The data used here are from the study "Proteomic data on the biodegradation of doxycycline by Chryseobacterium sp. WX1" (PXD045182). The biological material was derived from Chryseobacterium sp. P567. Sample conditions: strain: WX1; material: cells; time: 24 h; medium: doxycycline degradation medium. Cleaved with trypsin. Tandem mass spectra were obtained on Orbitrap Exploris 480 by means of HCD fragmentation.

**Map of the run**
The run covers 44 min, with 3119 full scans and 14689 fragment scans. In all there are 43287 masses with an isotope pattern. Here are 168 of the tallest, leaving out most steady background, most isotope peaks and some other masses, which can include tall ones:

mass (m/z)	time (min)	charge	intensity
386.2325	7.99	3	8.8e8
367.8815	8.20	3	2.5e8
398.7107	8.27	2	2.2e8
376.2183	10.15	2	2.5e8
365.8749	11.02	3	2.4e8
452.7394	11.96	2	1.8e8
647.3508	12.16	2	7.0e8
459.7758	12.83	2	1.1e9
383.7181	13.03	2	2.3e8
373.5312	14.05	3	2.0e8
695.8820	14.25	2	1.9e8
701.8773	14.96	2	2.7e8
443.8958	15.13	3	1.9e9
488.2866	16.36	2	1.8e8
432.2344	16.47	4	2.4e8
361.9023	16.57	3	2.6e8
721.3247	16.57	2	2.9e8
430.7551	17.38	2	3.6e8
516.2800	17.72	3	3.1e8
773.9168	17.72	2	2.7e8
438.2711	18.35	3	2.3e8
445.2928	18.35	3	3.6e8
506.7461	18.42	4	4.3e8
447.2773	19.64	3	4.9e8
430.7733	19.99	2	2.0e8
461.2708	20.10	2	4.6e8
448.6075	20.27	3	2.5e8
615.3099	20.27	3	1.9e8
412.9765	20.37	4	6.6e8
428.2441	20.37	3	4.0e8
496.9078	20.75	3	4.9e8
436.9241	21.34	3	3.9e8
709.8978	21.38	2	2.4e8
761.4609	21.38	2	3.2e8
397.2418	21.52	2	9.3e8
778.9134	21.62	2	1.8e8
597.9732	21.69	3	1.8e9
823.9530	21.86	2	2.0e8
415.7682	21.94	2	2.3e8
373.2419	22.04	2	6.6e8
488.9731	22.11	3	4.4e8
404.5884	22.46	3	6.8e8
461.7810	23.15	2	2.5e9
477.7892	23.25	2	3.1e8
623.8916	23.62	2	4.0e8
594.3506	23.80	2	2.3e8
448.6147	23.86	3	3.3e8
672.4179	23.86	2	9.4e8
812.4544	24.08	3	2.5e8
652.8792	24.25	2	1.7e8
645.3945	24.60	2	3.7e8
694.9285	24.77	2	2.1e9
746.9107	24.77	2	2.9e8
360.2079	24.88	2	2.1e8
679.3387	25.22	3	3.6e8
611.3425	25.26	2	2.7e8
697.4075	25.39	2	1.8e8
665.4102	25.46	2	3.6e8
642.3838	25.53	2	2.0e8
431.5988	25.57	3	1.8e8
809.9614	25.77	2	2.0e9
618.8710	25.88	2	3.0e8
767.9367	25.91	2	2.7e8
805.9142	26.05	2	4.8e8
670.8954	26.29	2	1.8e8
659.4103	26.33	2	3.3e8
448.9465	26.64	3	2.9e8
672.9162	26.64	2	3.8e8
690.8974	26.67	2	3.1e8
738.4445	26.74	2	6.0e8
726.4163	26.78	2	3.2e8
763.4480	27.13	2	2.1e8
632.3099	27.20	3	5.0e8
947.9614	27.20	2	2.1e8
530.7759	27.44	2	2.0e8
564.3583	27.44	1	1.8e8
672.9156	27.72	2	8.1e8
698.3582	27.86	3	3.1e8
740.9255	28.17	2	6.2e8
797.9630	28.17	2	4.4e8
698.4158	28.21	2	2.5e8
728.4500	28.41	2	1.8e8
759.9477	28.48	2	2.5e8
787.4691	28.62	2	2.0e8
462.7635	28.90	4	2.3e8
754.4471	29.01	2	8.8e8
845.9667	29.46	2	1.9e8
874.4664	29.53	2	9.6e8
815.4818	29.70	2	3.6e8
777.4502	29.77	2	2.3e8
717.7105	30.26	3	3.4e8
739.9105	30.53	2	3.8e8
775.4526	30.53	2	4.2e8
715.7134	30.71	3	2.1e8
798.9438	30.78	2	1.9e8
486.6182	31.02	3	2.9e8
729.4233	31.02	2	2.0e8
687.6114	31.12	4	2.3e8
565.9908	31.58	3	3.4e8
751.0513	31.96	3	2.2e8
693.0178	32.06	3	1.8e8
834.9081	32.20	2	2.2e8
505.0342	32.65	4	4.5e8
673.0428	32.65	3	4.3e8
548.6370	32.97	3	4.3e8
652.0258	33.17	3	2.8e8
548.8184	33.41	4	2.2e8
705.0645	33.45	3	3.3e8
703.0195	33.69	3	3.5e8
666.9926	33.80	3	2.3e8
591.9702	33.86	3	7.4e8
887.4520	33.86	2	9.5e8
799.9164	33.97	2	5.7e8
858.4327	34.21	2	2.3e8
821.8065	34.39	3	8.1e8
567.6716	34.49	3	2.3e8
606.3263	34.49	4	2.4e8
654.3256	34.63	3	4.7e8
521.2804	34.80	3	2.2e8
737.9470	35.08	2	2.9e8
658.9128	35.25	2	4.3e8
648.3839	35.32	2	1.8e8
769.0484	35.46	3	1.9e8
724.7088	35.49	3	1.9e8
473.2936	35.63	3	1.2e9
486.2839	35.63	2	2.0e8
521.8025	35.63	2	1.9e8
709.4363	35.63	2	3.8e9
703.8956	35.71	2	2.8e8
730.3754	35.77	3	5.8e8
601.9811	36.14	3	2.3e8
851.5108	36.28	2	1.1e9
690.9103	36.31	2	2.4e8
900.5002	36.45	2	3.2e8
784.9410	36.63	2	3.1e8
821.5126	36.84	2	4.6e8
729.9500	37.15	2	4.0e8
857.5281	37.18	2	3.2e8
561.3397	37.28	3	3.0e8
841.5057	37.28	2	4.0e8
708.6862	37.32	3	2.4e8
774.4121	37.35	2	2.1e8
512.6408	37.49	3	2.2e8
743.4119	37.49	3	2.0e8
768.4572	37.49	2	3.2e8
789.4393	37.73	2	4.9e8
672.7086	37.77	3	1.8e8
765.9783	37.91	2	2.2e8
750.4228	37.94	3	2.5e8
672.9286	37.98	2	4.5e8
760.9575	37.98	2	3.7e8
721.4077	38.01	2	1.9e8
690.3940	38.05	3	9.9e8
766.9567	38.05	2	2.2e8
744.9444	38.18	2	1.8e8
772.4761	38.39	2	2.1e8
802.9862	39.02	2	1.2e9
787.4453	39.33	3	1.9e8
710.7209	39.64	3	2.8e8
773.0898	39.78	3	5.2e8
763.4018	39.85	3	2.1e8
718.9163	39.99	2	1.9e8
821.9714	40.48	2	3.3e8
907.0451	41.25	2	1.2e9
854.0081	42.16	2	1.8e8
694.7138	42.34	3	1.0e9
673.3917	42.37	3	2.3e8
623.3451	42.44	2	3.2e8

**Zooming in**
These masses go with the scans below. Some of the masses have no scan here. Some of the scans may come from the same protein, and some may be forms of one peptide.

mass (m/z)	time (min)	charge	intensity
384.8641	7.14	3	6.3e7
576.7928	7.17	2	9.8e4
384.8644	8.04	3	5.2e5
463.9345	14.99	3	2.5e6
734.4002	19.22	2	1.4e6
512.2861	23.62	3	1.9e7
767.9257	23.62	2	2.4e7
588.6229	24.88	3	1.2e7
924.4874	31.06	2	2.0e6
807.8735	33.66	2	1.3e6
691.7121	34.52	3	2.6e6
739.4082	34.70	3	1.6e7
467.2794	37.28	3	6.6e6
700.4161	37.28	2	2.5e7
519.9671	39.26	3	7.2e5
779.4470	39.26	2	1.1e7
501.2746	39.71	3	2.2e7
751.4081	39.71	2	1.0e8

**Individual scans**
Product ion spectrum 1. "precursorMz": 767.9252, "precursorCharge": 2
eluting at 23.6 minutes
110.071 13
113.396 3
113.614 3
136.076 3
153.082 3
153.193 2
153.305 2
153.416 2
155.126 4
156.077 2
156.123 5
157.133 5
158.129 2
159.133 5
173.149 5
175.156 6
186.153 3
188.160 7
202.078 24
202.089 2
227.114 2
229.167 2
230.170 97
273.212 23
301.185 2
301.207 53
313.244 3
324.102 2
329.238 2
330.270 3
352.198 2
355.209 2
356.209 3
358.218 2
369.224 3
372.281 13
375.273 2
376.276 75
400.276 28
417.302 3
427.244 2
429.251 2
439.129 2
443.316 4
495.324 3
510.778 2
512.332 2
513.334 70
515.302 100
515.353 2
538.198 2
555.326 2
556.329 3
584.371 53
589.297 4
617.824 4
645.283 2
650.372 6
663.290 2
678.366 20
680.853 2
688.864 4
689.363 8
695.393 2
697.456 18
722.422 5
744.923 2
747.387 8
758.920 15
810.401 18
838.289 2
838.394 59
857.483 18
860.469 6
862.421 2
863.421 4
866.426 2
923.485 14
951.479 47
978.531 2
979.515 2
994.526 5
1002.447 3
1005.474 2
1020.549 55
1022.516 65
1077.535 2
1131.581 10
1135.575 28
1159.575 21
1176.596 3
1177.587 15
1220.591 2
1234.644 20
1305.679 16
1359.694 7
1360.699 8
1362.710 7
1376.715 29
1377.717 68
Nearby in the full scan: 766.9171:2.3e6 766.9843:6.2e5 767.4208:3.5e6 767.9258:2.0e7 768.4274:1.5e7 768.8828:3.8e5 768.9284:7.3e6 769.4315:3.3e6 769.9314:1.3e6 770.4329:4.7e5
Candidate: [TMT6plex]-AVDYC[Carbamidomethyl]IAHK[TMT6plex]
Confidence: 99%
Could also be: none close
From: Acetyl-coenzyme A carboxylase carboxyl transferase subunit beta (accD, A0A411DRY6, Chryseobacterium indologenes)
Annotated peaks:
mz,ion
376.28,y1
513.33,y2
584.37,y3
697.46,y4
857.48,y5
429.25,y5²⁺
1020.55,y6
510.78,y6²⁺
1135.58,y7
1234.64,y8
617.82,y8²⁺
301.21,b1
400.28,b2
515.30,b3
678.37,b4
838.39,b5
951.48,b6
1022.52,b7
1159.58,b8
495.32,y2-H2O
273.21,a1
372.28,a2
650.37,a4
810.40,a5
923.49,a6
994.53,a7
1131.58,a8
758.92,precursor-H2O²⁺
324.10,int YC[Carbamidomethyl]
439.13,int DYC[Carbamidomethyl]
538.20,int VDYC[Carbamidomethyl]
110.07,immonium H
136.08,immonium Y
230.17,cleaved tag

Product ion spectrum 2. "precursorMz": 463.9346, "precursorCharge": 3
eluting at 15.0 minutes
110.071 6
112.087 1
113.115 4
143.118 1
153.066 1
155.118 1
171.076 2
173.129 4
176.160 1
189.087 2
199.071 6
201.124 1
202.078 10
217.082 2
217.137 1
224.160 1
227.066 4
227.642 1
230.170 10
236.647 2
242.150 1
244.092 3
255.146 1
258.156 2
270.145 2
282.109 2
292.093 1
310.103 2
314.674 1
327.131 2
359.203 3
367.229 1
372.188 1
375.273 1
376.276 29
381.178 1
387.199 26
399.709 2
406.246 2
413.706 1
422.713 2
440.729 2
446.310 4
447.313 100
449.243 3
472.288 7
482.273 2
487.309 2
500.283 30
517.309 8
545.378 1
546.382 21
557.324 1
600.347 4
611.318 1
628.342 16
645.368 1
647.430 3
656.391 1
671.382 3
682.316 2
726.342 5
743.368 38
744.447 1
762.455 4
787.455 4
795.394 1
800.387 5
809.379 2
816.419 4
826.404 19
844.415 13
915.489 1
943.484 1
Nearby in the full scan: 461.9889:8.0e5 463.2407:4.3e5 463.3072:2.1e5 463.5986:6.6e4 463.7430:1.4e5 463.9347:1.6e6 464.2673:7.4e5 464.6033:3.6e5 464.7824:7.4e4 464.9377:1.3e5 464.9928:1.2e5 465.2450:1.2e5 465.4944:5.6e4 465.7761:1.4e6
Candidate: RTEIQDTVAK[TMT6plex]
Confidence: 99%
Could also be: none close
From: Acetyl-coenzyme A carboxylase carboxyl transferase subunit beta (accD, A0A411DRY6, Chryseobacterium indologenes)
Annotated peaks:
mz,ion
376.28,y1
447.31,y2
224.16,y2²⁺
546.38,y3
647.43,y4
762.46,y5
258.16,b2
387.20,b3
500.28,b4
628.34,b5
314.67,b5²⁺
743.37,b6
372.19,b6²⁺
844.42,b7
422.71,b7²⁺
943.48,b8
744.45,y5-H2O
482.27,b4-H2O
611.32,b5-NH3
726.34,b6-NH3
826.40,b7-H2O
413.71,b7-H2O²⁺
359.20,a3
472.29,a4
600.35,a5
816.42,a7
915.49,a8
173.13,int TV-CO
189.09,int DT-CO
199.07,int DT-H2O
201.12,int TV
217.08,int DT
242.15,int IQ
244.09,int QD
112.09,immonium R-NH3
230.17,cleaved tag

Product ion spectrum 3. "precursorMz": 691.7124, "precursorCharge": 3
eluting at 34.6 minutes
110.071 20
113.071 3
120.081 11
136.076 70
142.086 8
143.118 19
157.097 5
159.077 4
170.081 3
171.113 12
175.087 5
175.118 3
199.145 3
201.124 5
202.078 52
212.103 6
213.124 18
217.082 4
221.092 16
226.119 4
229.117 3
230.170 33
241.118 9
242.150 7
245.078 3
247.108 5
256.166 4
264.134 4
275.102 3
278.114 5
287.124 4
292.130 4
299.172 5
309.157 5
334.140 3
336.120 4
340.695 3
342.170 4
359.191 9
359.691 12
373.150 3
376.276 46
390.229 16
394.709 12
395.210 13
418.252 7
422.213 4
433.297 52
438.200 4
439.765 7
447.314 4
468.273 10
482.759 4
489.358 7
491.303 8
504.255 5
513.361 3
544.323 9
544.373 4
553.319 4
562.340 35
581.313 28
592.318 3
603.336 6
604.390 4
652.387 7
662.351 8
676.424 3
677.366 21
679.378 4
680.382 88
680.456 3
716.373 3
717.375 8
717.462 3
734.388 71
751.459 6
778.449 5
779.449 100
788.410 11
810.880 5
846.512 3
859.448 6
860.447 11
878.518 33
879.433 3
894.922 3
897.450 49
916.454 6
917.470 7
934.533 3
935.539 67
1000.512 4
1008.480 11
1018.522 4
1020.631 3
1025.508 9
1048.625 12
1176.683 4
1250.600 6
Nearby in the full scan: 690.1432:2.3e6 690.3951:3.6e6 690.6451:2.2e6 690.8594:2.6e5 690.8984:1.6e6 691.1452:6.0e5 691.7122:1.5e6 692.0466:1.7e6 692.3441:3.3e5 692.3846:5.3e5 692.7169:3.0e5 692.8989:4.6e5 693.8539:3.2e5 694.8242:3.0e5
Candidate: [TMT6plex]-STYVVVGLQYGDEGK[TMT6plex]
Confidence: 99%
Could also be: none close
From: Adenylosuccinate synthetase (purA, A0A411DQU9, Chryseobacterium indologenes)
Annotated peaks:
mz,ion
376.28,y1
433.30,y2
562.34,y3
677.37,y4
734.39,y5
897.45,y6
1025.51,y7
418.25,b2
581.31,b3
680.38,b4
779.45,b5
878.52,b6
935.54,b7
1048.63,b8
1176.68,b9
544.32,y3-H2O
716.37,y5-H2O
879.43,y6-H2O
1008.48,y7-NH3
504.26,y7-H2O²⁺
553.32,a3
652.39,a4
751.46,a5
1020.63,a8
143.12,int GL-CO
157.10,int VG
171.11,int GL
199.15,int VV
217.08,int DE-CO
221.09,int YG
242.15,int LQ
245.08,int DE
256.17,int VVG
264.13,int QY-CO
292.13,int QY
299.17,int GLQ
336.12,int YGD
136.08,immonium Y
230.17,cleaved tag

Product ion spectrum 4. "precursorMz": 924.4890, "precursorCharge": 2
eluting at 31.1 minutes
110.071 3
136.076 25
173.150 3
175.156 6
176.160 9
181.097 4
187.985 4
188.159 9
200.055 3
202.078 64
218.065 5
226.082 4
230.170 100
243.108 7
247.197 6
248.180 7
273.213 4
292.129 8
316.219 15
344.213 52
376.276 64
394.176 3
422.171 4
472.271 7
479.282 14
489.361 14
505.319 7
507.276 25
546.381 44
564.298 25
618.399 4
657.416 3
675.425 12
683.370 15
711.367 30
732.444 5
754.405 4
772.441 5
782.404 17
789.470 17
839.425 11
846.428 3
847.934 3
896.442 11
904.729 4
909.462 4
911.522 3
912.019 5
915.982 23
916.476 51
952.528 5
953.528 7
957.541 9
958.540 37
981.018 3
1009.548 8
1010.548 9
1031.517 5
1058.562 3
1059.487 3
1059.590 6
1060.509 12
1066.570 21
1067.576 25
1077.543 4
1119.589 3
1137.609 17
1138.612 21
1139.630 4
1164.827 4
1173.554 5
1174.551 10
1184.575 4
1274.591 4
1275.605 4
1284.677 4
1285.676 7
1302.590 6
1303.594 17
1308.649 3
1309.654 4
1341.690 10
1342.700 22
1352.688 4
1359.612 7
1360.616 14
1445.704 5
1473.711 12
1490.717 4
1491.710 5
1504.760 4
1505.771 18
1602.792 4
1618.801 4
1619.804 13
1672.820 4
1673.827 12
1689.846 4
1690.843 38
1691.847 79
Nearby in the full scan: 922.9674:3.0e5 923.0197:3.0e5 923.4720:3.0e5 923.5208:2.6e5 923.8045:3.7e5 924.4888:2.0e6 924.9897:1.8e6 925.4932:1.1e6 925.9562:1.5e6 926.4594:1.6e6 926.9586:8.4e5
Candidate: [TMT6plex]-NYGFAGGYNEGLK[TMT6plex]
Confidence: 99%
Could also be: none close
From: Glycosyl transferase family 2 (AOB46_13225, A0A0N0ZW80, Chryseobacterium indologenes)
Annotated peaks:
mz,ion
376.28,y1
489.36,y2
546.38,y3
675.43,y4
789.47,y5
952.53,y6
1009.55,y7
1066.57,y8
1137.61,y9
1284.68,y10
1341.69,y11
1504.76,y12
344.21,b1
507.28,b2
564.30,b3
711.37,b4
782.40,b5
839.43,b6
896.44,b7
1173.55,b9
1302.59,b10
1359.61,b11
657.42,y4-H2O
772.44,y5-NH3
1119.59,y9-H2O
316.22,a1
479.28,a2
683.37,a4
754.41,a5
915.98,precursor-NH3²⁺
136.08,immonium Y
230.17,cleaved tag
1010.55,y7 M+1
1067.58,y8 M+1
1138.61,y9 M+1
1285.68,y10 M+1

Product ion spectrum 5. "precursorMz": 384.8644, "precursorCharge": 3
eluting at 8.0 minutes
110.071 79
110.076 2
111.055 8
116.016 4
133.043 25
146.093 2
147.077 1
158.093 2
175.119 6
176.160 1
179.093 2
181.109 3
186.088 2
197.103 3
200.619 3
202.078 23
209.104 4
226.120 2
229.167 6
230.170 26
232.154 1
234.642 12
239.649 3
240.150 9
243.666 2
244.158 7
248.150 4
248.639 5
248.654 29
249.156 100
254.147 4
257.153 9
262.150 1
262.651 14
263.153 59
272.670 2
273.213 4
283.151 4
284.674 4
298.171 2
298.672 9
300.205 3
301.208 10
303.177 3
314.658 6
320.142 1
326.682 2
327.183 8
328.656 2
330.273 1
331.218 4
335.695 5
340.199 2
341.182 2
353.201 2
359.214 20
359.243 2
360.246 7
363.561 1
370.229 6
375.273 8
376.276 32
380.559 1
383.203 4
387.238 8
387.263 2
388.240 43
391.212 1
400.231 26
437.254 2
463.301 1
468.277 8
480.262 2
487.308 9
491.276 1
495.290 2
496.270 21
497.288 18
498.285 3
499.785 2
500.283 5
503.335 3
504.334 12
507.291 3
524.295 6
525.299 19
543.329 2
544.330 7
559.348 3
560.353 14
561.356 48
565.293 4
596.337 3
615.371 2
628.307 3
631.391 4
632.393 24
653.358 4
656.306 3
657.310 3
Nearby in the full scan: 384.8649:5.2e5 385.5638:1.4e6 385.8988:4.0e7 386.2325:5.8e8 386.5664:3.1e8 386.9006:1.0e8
Candidate: [TMT6plex]-EHC[Carbamidomethyl]PPGAR
Confidence: 95%
Could also be: none close
From: S9 family peptidase (EG352_03695, A0AAD0YT39, Chryseobacterium indologenes)
Annotated peaks:
mz,ion
175.12,y1
303.18,y3
400.23,y4
200.62,y4²⁺
497.29,y5
657.31,y6
359.21,b1
496.27,b2
248.64,b2²⁺
656.31,b3
328.66,b3²⁺
158.09,y1-NH3
383.20,y4-NH3
480.26,y5-NH3
331.22,a1
468.28,a2
628.31,a3
226.12,int PGA
110.07,immonium H
133.04,immonium C(cam)
230.17,cleaved tag

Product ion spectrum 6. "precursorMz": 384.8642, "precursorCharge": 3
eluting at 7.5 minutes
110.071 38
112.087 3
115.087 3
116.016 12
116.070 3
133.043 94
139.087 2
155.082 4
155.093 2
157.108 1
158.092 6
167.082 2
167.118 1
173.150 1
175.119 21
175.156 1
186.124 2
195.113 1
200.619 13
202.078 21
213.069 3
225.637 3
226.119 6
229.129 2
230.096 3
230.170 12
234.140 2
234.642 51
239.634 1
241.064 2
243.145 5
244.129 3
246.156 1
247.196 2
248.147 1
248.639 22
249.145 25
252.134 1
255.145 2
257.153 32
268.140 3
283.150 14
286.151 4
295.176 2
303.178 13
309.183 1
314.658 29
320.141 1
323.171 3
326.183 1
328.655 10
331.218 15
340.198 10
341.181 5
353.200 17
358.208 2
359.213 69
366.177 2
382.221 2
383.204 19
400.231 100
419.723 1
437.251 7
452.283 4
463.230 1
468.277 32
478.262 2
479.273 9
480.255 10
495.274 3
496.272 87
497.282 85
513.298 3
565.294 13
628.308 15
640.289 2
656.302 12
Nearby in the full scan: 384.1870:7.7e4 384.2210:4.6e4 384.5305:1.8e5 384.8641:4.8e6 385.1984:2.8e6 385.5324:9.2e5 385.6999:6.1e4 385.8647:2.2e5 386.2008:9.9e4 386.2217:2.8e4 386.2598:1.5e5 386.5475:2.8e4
The same precursor as scan 5. The peaks in common include that scan's b2²⁺, b3, b3²⁺, y1, y3, y4, y4²⁺ and y5.
Candidate: [TMT6plex]-EHC[Carbamidomethyl]PPGAR
Confidence: 99%
Could also be: none close
From: S9 family peptidase (EG352_03695, A0AAD0YT39, Chryseobacterium indologenes)
Annotated peaks:
mz,ion
175.12,y1
246.16,y2
303.18,y3
400.23,y4
200.62,y4²⁺
497.28,y5
249.15,y5²⁺
359.21,b1
496.27,b2
248.64,b2²⁺
656.30,b3
328.66,b3²⁺
157.11,y1-H2O
158.09,y1-NH3
229.13,y2-NH3
286.15,y3-NH3
382.22,y4-H2O
383.20,y4-NH3
480.26,y5-NH3
640.29,y6-NH3
478.26,b2-H2O
239.63,b2-H2O²⁺
331.22,a1
468.28,a2
628.31,a3
155.08,int PG
167.12,int PP-CO
195.11,int PP
226.12,int PGA
252.13,int PPG
323.17,int PPGA
110.07,immonium H
112.09,immonium R-NH3
133.04,immonium C(cam)
230.17,cleaved tag

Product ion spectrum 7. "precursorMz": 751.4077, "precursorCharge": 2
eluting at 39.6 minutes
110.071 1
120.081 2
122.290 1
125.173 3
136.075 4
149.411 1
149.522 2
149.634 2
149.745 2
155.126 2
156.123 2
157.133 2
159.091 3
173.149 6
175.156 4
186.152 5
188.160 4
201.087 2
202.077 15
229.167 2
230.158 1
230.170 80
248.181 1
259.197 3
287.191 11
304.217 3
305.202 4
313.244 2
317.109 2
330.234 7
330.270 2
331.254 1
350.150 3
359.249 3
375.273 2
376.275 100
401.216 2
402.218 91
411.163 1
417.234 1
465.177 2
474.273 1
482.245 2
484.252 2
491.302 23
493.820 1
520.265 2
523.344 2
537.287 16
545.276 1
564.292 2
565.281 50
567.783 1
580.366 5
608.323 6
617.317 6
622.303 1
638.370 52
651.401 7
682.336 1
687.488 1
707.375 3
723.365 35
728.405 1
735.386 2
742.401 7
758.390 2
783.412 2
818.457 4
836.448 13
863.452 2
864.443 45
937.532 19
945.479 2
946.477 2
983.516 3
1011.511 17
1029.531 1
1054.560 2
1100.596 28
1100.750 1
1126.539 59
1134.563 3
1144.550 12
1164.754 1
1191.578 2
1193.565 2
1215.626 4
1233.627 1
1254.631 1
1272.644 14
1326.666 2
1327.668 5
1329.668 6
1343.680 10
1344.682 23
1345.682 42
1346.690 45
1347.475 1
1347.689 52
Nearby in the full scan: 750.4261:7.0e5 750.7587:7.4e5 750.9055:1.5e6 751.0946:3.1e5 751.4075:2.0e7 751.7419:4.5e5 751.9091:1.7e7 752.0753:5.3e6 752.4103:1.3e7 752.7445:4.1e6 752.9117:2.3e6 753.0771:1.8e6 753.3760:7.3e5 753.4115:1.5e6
Candidate: [TMT6plex]-GDYWIFDK[TMT6plex]
Confidence: 95%
Could also be: none close
From: S9 family peptidase (EG352_03695, A0AAD0YT39, Chryseobacterium indologenes)
Annotated peaks:
mz,ion
376.28,y1
491.30,y2
638.37,y3
937.53,y5
1100.60,y6
1215.63,y7
287.19,b1
402.22,b2
565.28,b3
864.44,b5
1011.51,b6
1126.54,b7
359.25,y1-NH3
474.27,y2-NH3
259.20,a1
537.29,a3
836.45,a5
983.52,a6
742.40,precursor-H2O²⁺
350.15,int YW
465.18,int DYW
120.08,immonium F
136.08,immonium Y
159.09,immonium W
230.17,cleaved tag

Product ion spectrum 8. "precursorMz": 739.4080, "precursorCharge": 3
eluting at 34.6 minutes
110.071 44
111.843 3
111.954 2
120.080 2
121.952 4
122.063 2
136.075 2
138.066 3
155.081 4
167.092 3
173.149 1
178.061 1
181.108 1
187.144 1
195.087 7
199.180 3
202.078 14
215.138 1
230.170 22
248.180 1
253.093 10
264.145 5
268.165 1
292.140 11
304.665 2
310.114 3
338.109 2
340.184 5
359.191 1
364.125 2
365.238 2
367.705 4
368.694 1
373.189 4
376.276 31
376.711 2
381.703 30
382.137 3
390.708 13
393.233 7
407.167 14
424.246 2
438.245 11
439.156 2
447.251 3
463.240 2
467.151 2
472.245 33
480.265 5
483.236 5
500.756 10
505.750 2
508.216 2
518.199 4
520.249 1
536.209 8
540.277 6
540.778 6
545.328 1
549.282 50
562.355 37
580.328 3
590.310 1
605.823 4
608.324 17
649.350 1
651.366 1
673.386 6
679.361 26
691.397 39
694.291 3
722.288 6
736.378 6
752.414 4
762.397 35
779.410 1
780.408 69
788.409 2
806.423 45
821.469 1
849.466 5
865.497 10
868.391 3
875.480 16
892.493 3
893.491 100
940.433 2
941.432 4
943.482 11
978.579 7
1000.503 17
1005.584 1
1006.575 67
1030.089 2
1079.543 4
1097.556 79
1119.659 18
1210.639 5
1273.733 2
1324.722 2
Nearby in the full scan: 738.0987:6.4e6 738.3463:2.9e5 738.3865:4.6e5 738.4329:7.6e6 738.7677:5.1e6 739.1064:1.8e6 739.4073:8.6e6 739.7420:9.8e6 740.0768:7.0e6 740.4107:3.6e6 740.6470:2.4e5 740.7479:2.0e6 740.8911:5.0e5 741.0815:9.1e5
Candidate: [TMT6plex]-YSQATLIIPGHDEWK[TMT6plex]
Confidence: 99%
Could also be: none close
From: beta-lactamase (blaIND, A0A411DN16, Chryseobacterium indologenes)
Annotated peaks:
mz,ion
376.28,y1
562.36,y2
691.40,y3
806.42,y4
943.48,y5
472.25,y5²⁺
1000.50,y6
500.76,y6²⁺
1097.56,y7
549.28,y7²⁺
1210.64,y8
605.82,y8²⁺
393.23,b1
480.27,b2
608.32,b3
679.36,b4
780.41,b5
893.49,b6
1006.58,b7
1119.66,b8
1273.73,b10
545.33,y2-NH3
673.39,y3-H2O
788.41,y4-H2O
463.24,y5-H2O²⁺
1079.54,y7-H2O
540.28,y7-H2O²⁺
590.31,b3-H2O
762.40,b5-H2O
875.48,b6-H2O
365.24,a1
580.33,a3
651.37,a4
752.41,a5
865.50,a6
978.58,a7
155.08,int PG
167.09,int GH-CO
187.14,int TL-CO
195.09,int GH
215.14,int TL
253.09,int HD
268.17,int IPG
292.14,int PGH
310.11,int GHD
364.13,int HDE-H2O
382.14,int HDE
407.17,int PGHD
439.16,int GHDE
536.21,int PGHDE
722.29,int PGHDEW
110.07,immonium H
136.08,immonium Y
230.17,cleaved tag
540.78,y7-H2O²⁺ M+1

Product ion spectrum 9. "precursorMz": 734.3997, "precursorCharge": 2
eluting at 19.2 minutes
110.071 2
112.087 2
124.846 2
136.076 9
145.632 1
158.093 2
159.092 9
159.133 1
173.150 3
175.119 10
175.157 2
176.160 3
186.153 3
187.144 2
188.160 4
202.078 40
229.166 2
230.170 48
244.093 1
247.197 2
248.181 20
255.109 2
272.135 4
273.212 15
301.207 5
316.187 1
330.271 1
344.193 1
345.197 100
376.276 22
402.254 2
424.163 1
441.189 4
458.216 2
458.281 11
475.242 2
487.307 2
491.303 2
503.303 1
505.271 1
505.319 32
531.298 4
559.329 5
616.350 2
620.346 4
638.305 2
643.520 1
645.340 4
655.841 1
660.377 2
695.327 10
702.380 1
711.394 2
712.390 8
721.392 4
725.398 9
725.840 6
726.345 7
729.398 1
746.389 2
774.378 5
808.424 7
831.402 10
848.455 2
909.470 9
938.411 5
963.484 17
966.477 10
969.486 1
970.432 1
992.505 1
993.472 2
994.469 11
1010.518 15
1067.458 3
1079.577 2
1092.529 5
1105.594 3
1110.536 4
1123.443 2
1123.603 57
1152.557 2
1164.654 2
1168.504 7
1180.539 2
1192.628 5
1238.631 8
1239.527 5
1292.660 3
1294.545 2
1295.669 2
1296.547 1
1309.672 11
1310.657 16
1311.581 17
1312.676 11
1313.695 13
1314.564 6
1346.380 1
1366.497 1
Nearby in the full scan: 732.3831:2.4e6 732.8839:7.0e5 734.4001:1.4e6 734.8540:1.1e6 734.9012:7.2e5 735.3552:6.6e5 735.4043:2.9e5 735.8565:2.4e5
Candidate: [TMT6plex]-N[Deamidated]ITTSTDEK[TMT6plex]
Confidence: 99%
Could also be: none close
From: Acetyl-coenzyme A carboxylase carboxyl transferase subunit beta (accD, A0A411DRY6, Chryseobacterium indologenes)
Annotated peaks:
mz,ion
376.28,y1
505.32,y2
620.35,y3
721.39,y4
808.42,y5
909.47,y6
1010.52,y7
1123.60,y8
345.20,b1
458.28,b2
559.33,b3
660.38,b4
848.46,b6
963.48,b7
1092.53,b8
487.31,y2-H2O
992.51,y7-H2O
1105.59,y8-H2O
729.40,b5-H2O
725.40,precursor-H2O²⁺
316.19,int ITT
230.17,cleaved tag

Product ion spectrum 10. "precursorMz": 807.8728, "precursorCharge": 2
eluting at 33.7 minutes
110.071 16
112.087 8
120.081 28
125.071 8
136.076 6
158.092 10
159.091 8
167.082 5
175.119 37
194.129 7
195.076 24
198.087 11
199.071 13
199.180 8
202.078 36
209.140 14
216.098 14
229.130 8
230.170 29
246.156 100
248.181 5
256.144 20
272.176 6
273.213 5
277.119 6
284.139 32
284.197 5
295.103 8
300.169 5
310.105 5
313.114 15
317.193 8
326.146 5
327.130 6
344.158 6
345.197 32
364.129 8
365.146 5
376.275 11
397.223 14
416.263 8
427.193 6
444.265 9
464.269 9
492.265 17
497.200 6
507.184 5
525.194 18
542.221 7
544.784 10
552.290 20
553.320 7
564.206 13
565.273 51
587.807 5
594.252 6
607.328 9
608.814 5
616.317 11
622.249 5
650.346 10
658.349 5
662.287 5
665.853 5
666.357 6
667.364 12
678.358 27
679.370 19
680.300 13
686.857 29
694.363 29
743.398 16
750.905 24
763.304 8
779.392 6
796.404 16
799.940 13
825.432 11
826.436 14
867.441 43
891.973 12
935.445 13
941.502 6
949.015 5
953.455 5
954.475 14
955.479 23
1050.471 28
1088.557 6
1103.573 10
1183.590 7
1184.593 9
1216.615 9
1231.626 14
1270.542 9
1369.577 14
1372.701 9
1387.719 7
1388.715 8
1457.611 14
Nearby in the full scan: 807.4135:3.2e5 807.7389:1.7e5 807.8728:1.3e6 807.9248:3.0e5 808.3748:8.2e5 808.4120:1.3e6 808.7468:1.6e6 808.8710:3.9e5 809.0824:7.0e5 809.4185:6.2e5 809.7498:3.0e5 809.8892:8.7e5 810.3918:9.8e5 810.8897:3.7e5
Candidate: [TMT6plex]-DFWEQN[Deamidated]GFDAR
Confidence: 99%
Could also be: none close
From: Glycosyl transferase family 2 (AOB46_13225, A0A0N0ZW80, Chryseobacterium indologenes)
Annotated peaks:
mz,ion
175.12,y1
246.16,y2
565.27,y5
680.30,y6
1270.54,y10
345.20,b1
492.27,b2
935.45,b5
1050.47,b6
1369.58,b9
158.09,y1-NH3
229.13,y2-NH3
344.16,y3-NH3
662.29,y6-H2O
464.27,a2
650.35,a3
112.09,immonium R-NH3
120.08,immonium F
159.09,immonium W
230.17,cleaved tag

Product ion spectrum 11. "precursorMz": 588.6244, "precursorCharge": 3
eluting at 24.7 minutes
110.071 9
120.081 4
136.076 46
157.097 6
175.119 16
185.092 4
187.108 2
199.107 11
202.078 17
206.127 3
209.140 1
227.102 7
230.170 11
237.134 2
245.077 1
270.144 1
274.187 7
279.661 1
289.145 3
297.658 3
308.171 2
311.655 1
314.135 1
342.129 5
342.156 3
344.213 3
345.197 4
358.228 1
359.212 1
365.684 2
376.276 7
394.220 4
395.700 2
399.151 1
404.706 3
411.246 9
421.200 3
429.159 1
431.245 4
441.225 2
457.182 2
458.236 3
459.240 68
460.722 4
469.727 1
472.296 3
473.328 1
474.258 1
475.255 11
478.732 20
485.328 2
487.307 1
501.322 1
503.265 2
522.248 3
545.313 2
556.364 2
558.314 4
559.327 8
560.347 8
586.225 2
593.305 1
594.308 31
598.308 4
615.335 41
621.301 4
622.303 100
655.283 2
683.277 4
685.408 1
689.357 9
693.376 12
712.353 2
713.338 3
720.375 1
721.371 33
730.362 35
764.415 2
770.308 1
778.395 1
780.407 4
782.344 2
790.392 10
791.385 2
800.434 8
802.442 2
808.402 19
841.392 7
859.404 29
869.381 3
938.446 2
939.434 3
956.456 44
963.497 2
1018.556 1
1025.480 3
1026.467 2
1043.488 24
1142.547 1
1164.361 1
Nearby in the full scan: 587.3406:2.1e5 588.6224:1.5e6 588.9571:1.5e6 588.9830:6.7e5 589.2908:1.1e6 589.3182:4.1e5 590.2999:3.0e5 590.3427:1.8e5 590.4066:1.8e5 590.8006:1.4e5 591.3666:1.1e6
Candidate: [TMT6plex]-N[Deamidated]NYVSPEDGFHVR
Confidence: 50%
Could also be: [TMT6plex]-NN[Deamidated]YVSPEDGFHVR, probability 45%
The fragments leave the site open.
From: Acetyl-coenzyme A carboxylase carboxyl transferase subunit beta (accD, A0A411DRY6, Chryseobacterium indologenes)
Annotated peaks for the first candidate:
mz,ion
175.12,y1
274.19,y2
411.25,y3
206.13,y3²⁺
558.31,y4
279.66,y4²⁺
615.34,y5
308.17,y5²⁺
730.36,y6
365.68,y6²⁺
859.40,y7
956.46,y8
478.73,y8²⁺
1043.49,y9
522.25,y9²⁺
1142.55,y10
345.20,b1
459.24,b2
622.30,b3
721.37,b4
808.40,b5
394.22,y3-NH3
598.31,y5-NH3
712.35,y6-H2O
713.34,y6-NH3
841.39,y7-H2O
421.20,y7-H2O²⁺
938.45,y8-H2O
939.43,y8-NH3
469.73,y8-H2O²⁺
1025.48,y9-H2O
1026.47,y9-NH3
441.23,b2-H2O
790.39,b5-H2O
431.25,a2
594.31,a3
693.38,a4
780.41,a5
157.10,int SP-CO
185.09,int SP
187.11,int VS
199.11,int PE-CO
209.14,int HV-CO
227.10,int PE
237.13,int HV
245.08,int ED
314.14,int SPE
342.13,int PED
342.16,int GFH
399.15,int PEDG
429.16,int SPED
457.18,int DGFH
683.28,int PEDGFH
110.07,immonium H
120.08,immonium F
136.08,immonium Y
230.17,cleaved tag

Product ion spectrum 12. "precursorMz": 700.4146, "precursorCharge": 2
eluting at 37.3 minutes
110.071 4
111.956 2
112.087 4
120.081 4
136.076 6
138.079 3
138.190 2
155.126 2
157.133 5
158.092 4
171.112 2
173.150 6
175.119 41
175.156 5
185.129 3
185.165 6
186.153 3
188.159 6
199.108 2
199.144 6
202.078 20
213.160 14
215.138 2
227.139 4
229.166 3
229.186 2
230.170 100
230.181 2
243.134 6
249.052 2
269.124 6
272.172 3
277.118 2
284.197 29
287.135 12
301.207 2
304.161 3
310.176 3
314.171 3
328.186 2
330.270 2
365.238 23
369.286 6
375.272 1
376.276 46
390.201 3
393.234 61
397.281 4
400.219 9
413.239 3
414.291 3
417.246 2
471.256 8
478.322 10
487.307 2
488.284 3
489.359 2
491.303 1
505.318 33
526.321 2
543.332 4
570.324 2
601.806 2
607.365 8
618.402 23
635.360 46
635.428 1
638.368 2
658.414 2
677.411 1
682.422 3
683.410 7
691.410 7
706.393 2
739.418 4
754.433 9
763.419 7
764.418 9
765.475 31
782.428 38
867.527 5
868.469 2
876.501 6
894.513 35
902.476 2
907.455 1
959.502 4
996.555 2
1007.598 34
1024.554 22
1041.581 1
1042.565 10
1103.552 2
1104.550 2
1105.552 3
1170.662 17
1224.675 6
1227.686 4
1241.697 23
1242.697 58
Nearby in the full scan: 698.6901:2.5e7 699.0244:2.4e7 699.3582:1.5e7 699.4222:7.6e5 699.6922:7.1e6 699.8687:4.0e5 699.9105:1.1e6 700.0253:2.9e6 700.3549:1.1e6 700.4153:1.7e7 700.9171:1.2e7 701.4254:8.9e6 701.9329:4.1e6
Candidate: [TMT6plex]-YIEFIEK[TMT6plex]
Confidence: 90%
Could also be: [TMT6plex]-YLEFLEK[TMT6plex], probability 10%
Mass alone cannot separate the I and L versions.
From: Adenylosuccinate synthetase (purA, A0A411DQU9, Chryseobacterium indologenes)
Annotated peaks for the first candidate:
mz,ion
376.28,y1
505.32,y2
618.40,y3
765.48,y4
894.51,y5
1007.60,y6
393.23,b1
635.36,b3
782.43,b4
1024.55,b6
487.31,y2-H2O
876.50,y5-H2O
764.42,b4-H2O
365.24,a1
478.32,a2
607.37,a3
754.43,a4
996.56,a6
691.41,precursor-H2O²⁺
215.14,int IE-CO
243.13,int IE
277.12,int EF
390.20,int IEF
120.08,immonium F
136.08,immonium Y
230.17,cleaved tag

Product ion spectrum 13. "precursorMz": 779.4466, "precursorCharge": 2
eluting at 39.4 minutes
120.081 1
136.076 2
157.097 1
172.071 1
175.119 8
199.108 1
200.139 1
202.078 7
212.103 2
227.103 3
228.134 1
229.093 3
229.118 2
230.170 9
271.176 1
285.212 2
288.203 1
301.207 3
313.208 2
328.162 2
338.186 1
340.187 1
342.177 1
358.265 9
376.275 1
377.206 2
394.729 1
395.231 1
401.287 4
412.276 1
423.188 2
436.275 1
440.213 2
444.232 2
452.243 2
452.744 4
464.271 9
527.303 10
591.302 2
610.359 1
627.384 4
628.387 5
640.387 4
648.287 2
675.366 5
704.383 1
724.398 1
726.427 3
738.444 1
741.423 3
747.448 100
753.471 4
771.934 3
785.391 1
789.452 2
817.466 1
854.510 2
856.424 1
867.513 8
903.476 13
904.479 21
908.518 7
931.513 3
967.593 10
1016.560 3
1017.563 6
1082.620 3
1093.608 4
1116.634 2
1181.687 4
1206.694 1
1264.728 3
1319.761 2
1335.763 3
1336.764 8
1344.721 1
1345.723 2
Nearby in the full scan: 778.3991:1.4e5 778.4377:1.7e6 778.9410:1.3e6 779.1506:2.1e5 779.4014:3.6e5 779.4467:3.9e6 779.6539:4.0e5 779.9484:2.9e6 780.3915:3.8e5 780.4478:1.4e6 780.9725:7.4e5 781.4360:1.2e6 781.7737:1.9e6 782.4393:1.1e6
Candidate: [TMT6plex]-M[Oxidation]VDLLNPEILR
Confidence: 90%
Could also be: none close
From: Adenylosuccinate synthetase (purA, A0A411DQU9, Chryseobacterium indologenes)
Annotated peaks:
mz,ion
175.12,y1
288.20,y2
401.29,y3
627.38,y5
741.42,y6
854.51,y7
967.59,y8
1082.62,y9
1181.69,y10
377.21,b1
591.30,b3
704.38,b4
817.47,b5
931.51,b6
271.18,y2-NH3
610.36,y5-NH3
724.40,y6-NH3
412.28,b2-CH4SO
527.30,b3-CH4SO
640.39,b4-CH4SO
753.47,b5-CH4SO
867.51,b6-CH4SO
1093.61,b8-CH4SO
1206.69,b9-CH4SO
747.45,precursor-CH4SO²⁺
230.17,cleaved tag

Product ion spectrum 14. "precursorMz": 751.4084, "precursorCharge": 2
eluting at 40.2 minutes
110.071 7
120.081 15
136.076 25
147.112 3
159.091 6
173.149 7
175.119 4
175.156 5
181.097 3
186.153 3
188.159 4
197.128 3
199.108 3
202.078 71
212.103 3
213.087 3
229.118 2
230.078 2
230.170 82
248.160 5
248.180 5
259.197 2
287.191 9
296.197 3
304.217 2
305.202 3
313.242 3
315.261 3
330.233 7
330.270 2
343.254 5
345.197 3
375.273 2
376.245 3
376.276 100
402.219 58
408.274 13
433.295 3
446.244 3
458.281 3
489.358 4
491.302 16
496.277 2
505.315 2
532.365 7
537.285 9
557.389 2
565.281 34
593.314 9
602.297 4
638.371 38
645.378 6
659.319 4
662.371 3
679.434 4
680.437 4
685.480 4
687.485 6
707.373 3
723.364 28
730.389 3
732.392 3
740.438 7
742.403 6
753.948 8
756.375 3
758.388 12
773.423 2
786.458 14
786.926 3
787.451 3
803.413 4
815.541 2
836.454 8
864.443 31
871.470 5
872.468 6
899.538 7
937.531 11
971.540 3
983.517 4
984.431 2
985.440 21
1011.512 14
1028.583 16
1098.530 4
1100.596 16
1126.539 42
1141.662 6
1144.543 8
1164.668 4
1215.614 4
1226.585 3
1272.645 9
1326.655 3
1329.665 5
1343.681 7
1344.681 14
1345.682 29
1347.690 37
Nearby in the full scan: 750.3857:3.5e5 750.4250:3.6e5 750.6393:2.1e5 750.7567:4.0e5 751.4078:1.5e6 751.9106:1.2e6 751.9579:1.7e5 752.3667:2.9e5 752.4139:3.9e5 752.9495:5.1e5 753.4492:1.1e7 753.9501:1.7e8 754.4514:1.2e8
The same precursor as scan 7. Recurring here: that scan's b6, b7, y1, y2, y3, y5, y6 and y7.
Candidate: [TMT6plex]-GDYWIFDK[TMT6plex]
Confidence: 90%
Could also be: none close
From: S9 family peptidase (EG352_03695, A0AAD0YT39, Chryseobacterium indologenes)
Annotated peaks:
mz,ion
376.28,y1
491.30,y2
638.37,y3
937.53,y5
1100.60,y6
1215.61,y7
287.19,b1
402.22,b2
565.28,b3
864.44,b5
1011.51,b6
1126.54,b7
259.20,a1
537.29,a3
836.45,a5
983.52,a6
742.40,precursor-H2O²⁺
120.08,immonium F
136.08,immonium Y
159.09,immonium W
230.17,cleaved tag

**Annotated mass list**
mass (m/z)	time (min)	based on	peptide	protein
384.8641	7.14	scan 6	[TMT6plex]-EHC[Carbamidomethyl]PPGAR	S9 family peptidase (A0AAD0YT39)
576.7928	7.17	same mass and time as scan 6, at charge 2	[TMT6plex]-EHC[Carbamidomethyl]PPGAR	S9 family peptidase (A0AAD0YT39)
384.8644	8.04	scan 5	[TMT6plex]-EHC[Carbamidomethyl]PPGAR	S9 family peptidase (A0AAD0YT39)
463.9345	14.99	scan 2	RTEIQDTVAK[TMT6plex]	accD
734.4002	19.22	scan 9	[TMT6plex]-N[Deamidated]ITTSTDEK[TMT6plex]	accD
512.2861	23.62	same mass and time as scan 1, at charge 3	[TMT6plex]-AVDYC[Carbamidomethyl]IAHK[TMT6plex]	accD
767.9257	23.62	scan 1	[TMT6plex]-AVDYC[Carbamidomethyl]IAHK[TMT6plex]	accD
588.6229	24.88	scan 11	[TMT6plex]-N[Deamidated]NYVSPEDGFHVR (site uncertain)	accD
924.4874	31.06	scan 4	[TMT6plex]-NYGFAGGYNEGLK[TMT6plex]	Glycosyl transferase family 2 (A0A0N0ZW80)
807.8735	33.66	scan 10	[TMT6plex]-DFWEQN[Deamidated]GFDAR	Glycosyl transferase family 2 (A0A0N0ZW80)
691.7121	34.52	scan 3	[TMT6plex]-STYVVVGLQYGDEGK[TMT6plex]	purA
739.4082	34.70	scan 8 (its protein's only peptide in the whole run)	[TMT6plex]-YSQATLIIPGHDEWK[TMT6plex]	blaIND (rests on one peptide)
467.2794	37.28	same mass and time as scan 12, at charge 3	[TMT6plex]-YIEFIEK[TMT6plex]	purA
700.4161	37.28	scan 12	[TMT6plex]-YIEFIEK[TMT6plex]	purA
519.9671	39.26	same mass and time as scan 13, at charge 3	[TMT6plex]-M[Oxidation]VDLLNPEILR	purA
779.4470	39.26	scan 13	[TMT6plex]-M[Oxidation]VDLLNPEILR	purA
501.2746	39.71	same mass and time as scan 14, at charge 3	[TMT6plex]-GDYWIFDK[TMT6plex]	S9 family peptidase (A0AAD0YT39)
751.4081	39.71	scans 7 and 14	[TMT6plex]-GDYWIFDK[TMT6plex]	S9 family peptidase (A0AAD0YT39)

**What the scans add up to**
- Scans 1, 2, 9 and 11: 4 peptides of Acetyl-coenzyme A carboxylase carboxyl transferase subunit beta (accD, A0A411DRY6, Chryseobacterium indologenes). These scans cover residues 12-20, 45-57, 148-156 and 266-275 of its 284 residues.
- Scans 3, 12 and 13: 3 peptides of Adenylosuccinate synthetase (purA, A0A411DQU9, Chryseobacterium indologenes). These scans cover residues 2-16, 147-157 and 397-403 of its 428 residues.
- Scans 4 and 10: 2 peptides of Glycosyl transferase family 2 (AOB46_13225, A0A0N0ZW80, Chryseobacterium indologenes). These scans cover residues 64-76 and 179-189 of its 328 residues.
- Scans 5, 6, 7 and 14: 2 peptides of S9 family peptidase (EG352_03695, A0AAD0YT39, Chryseobacterium indologenes). These scans cover residues 101-108 and 716-723 of its 723 residues.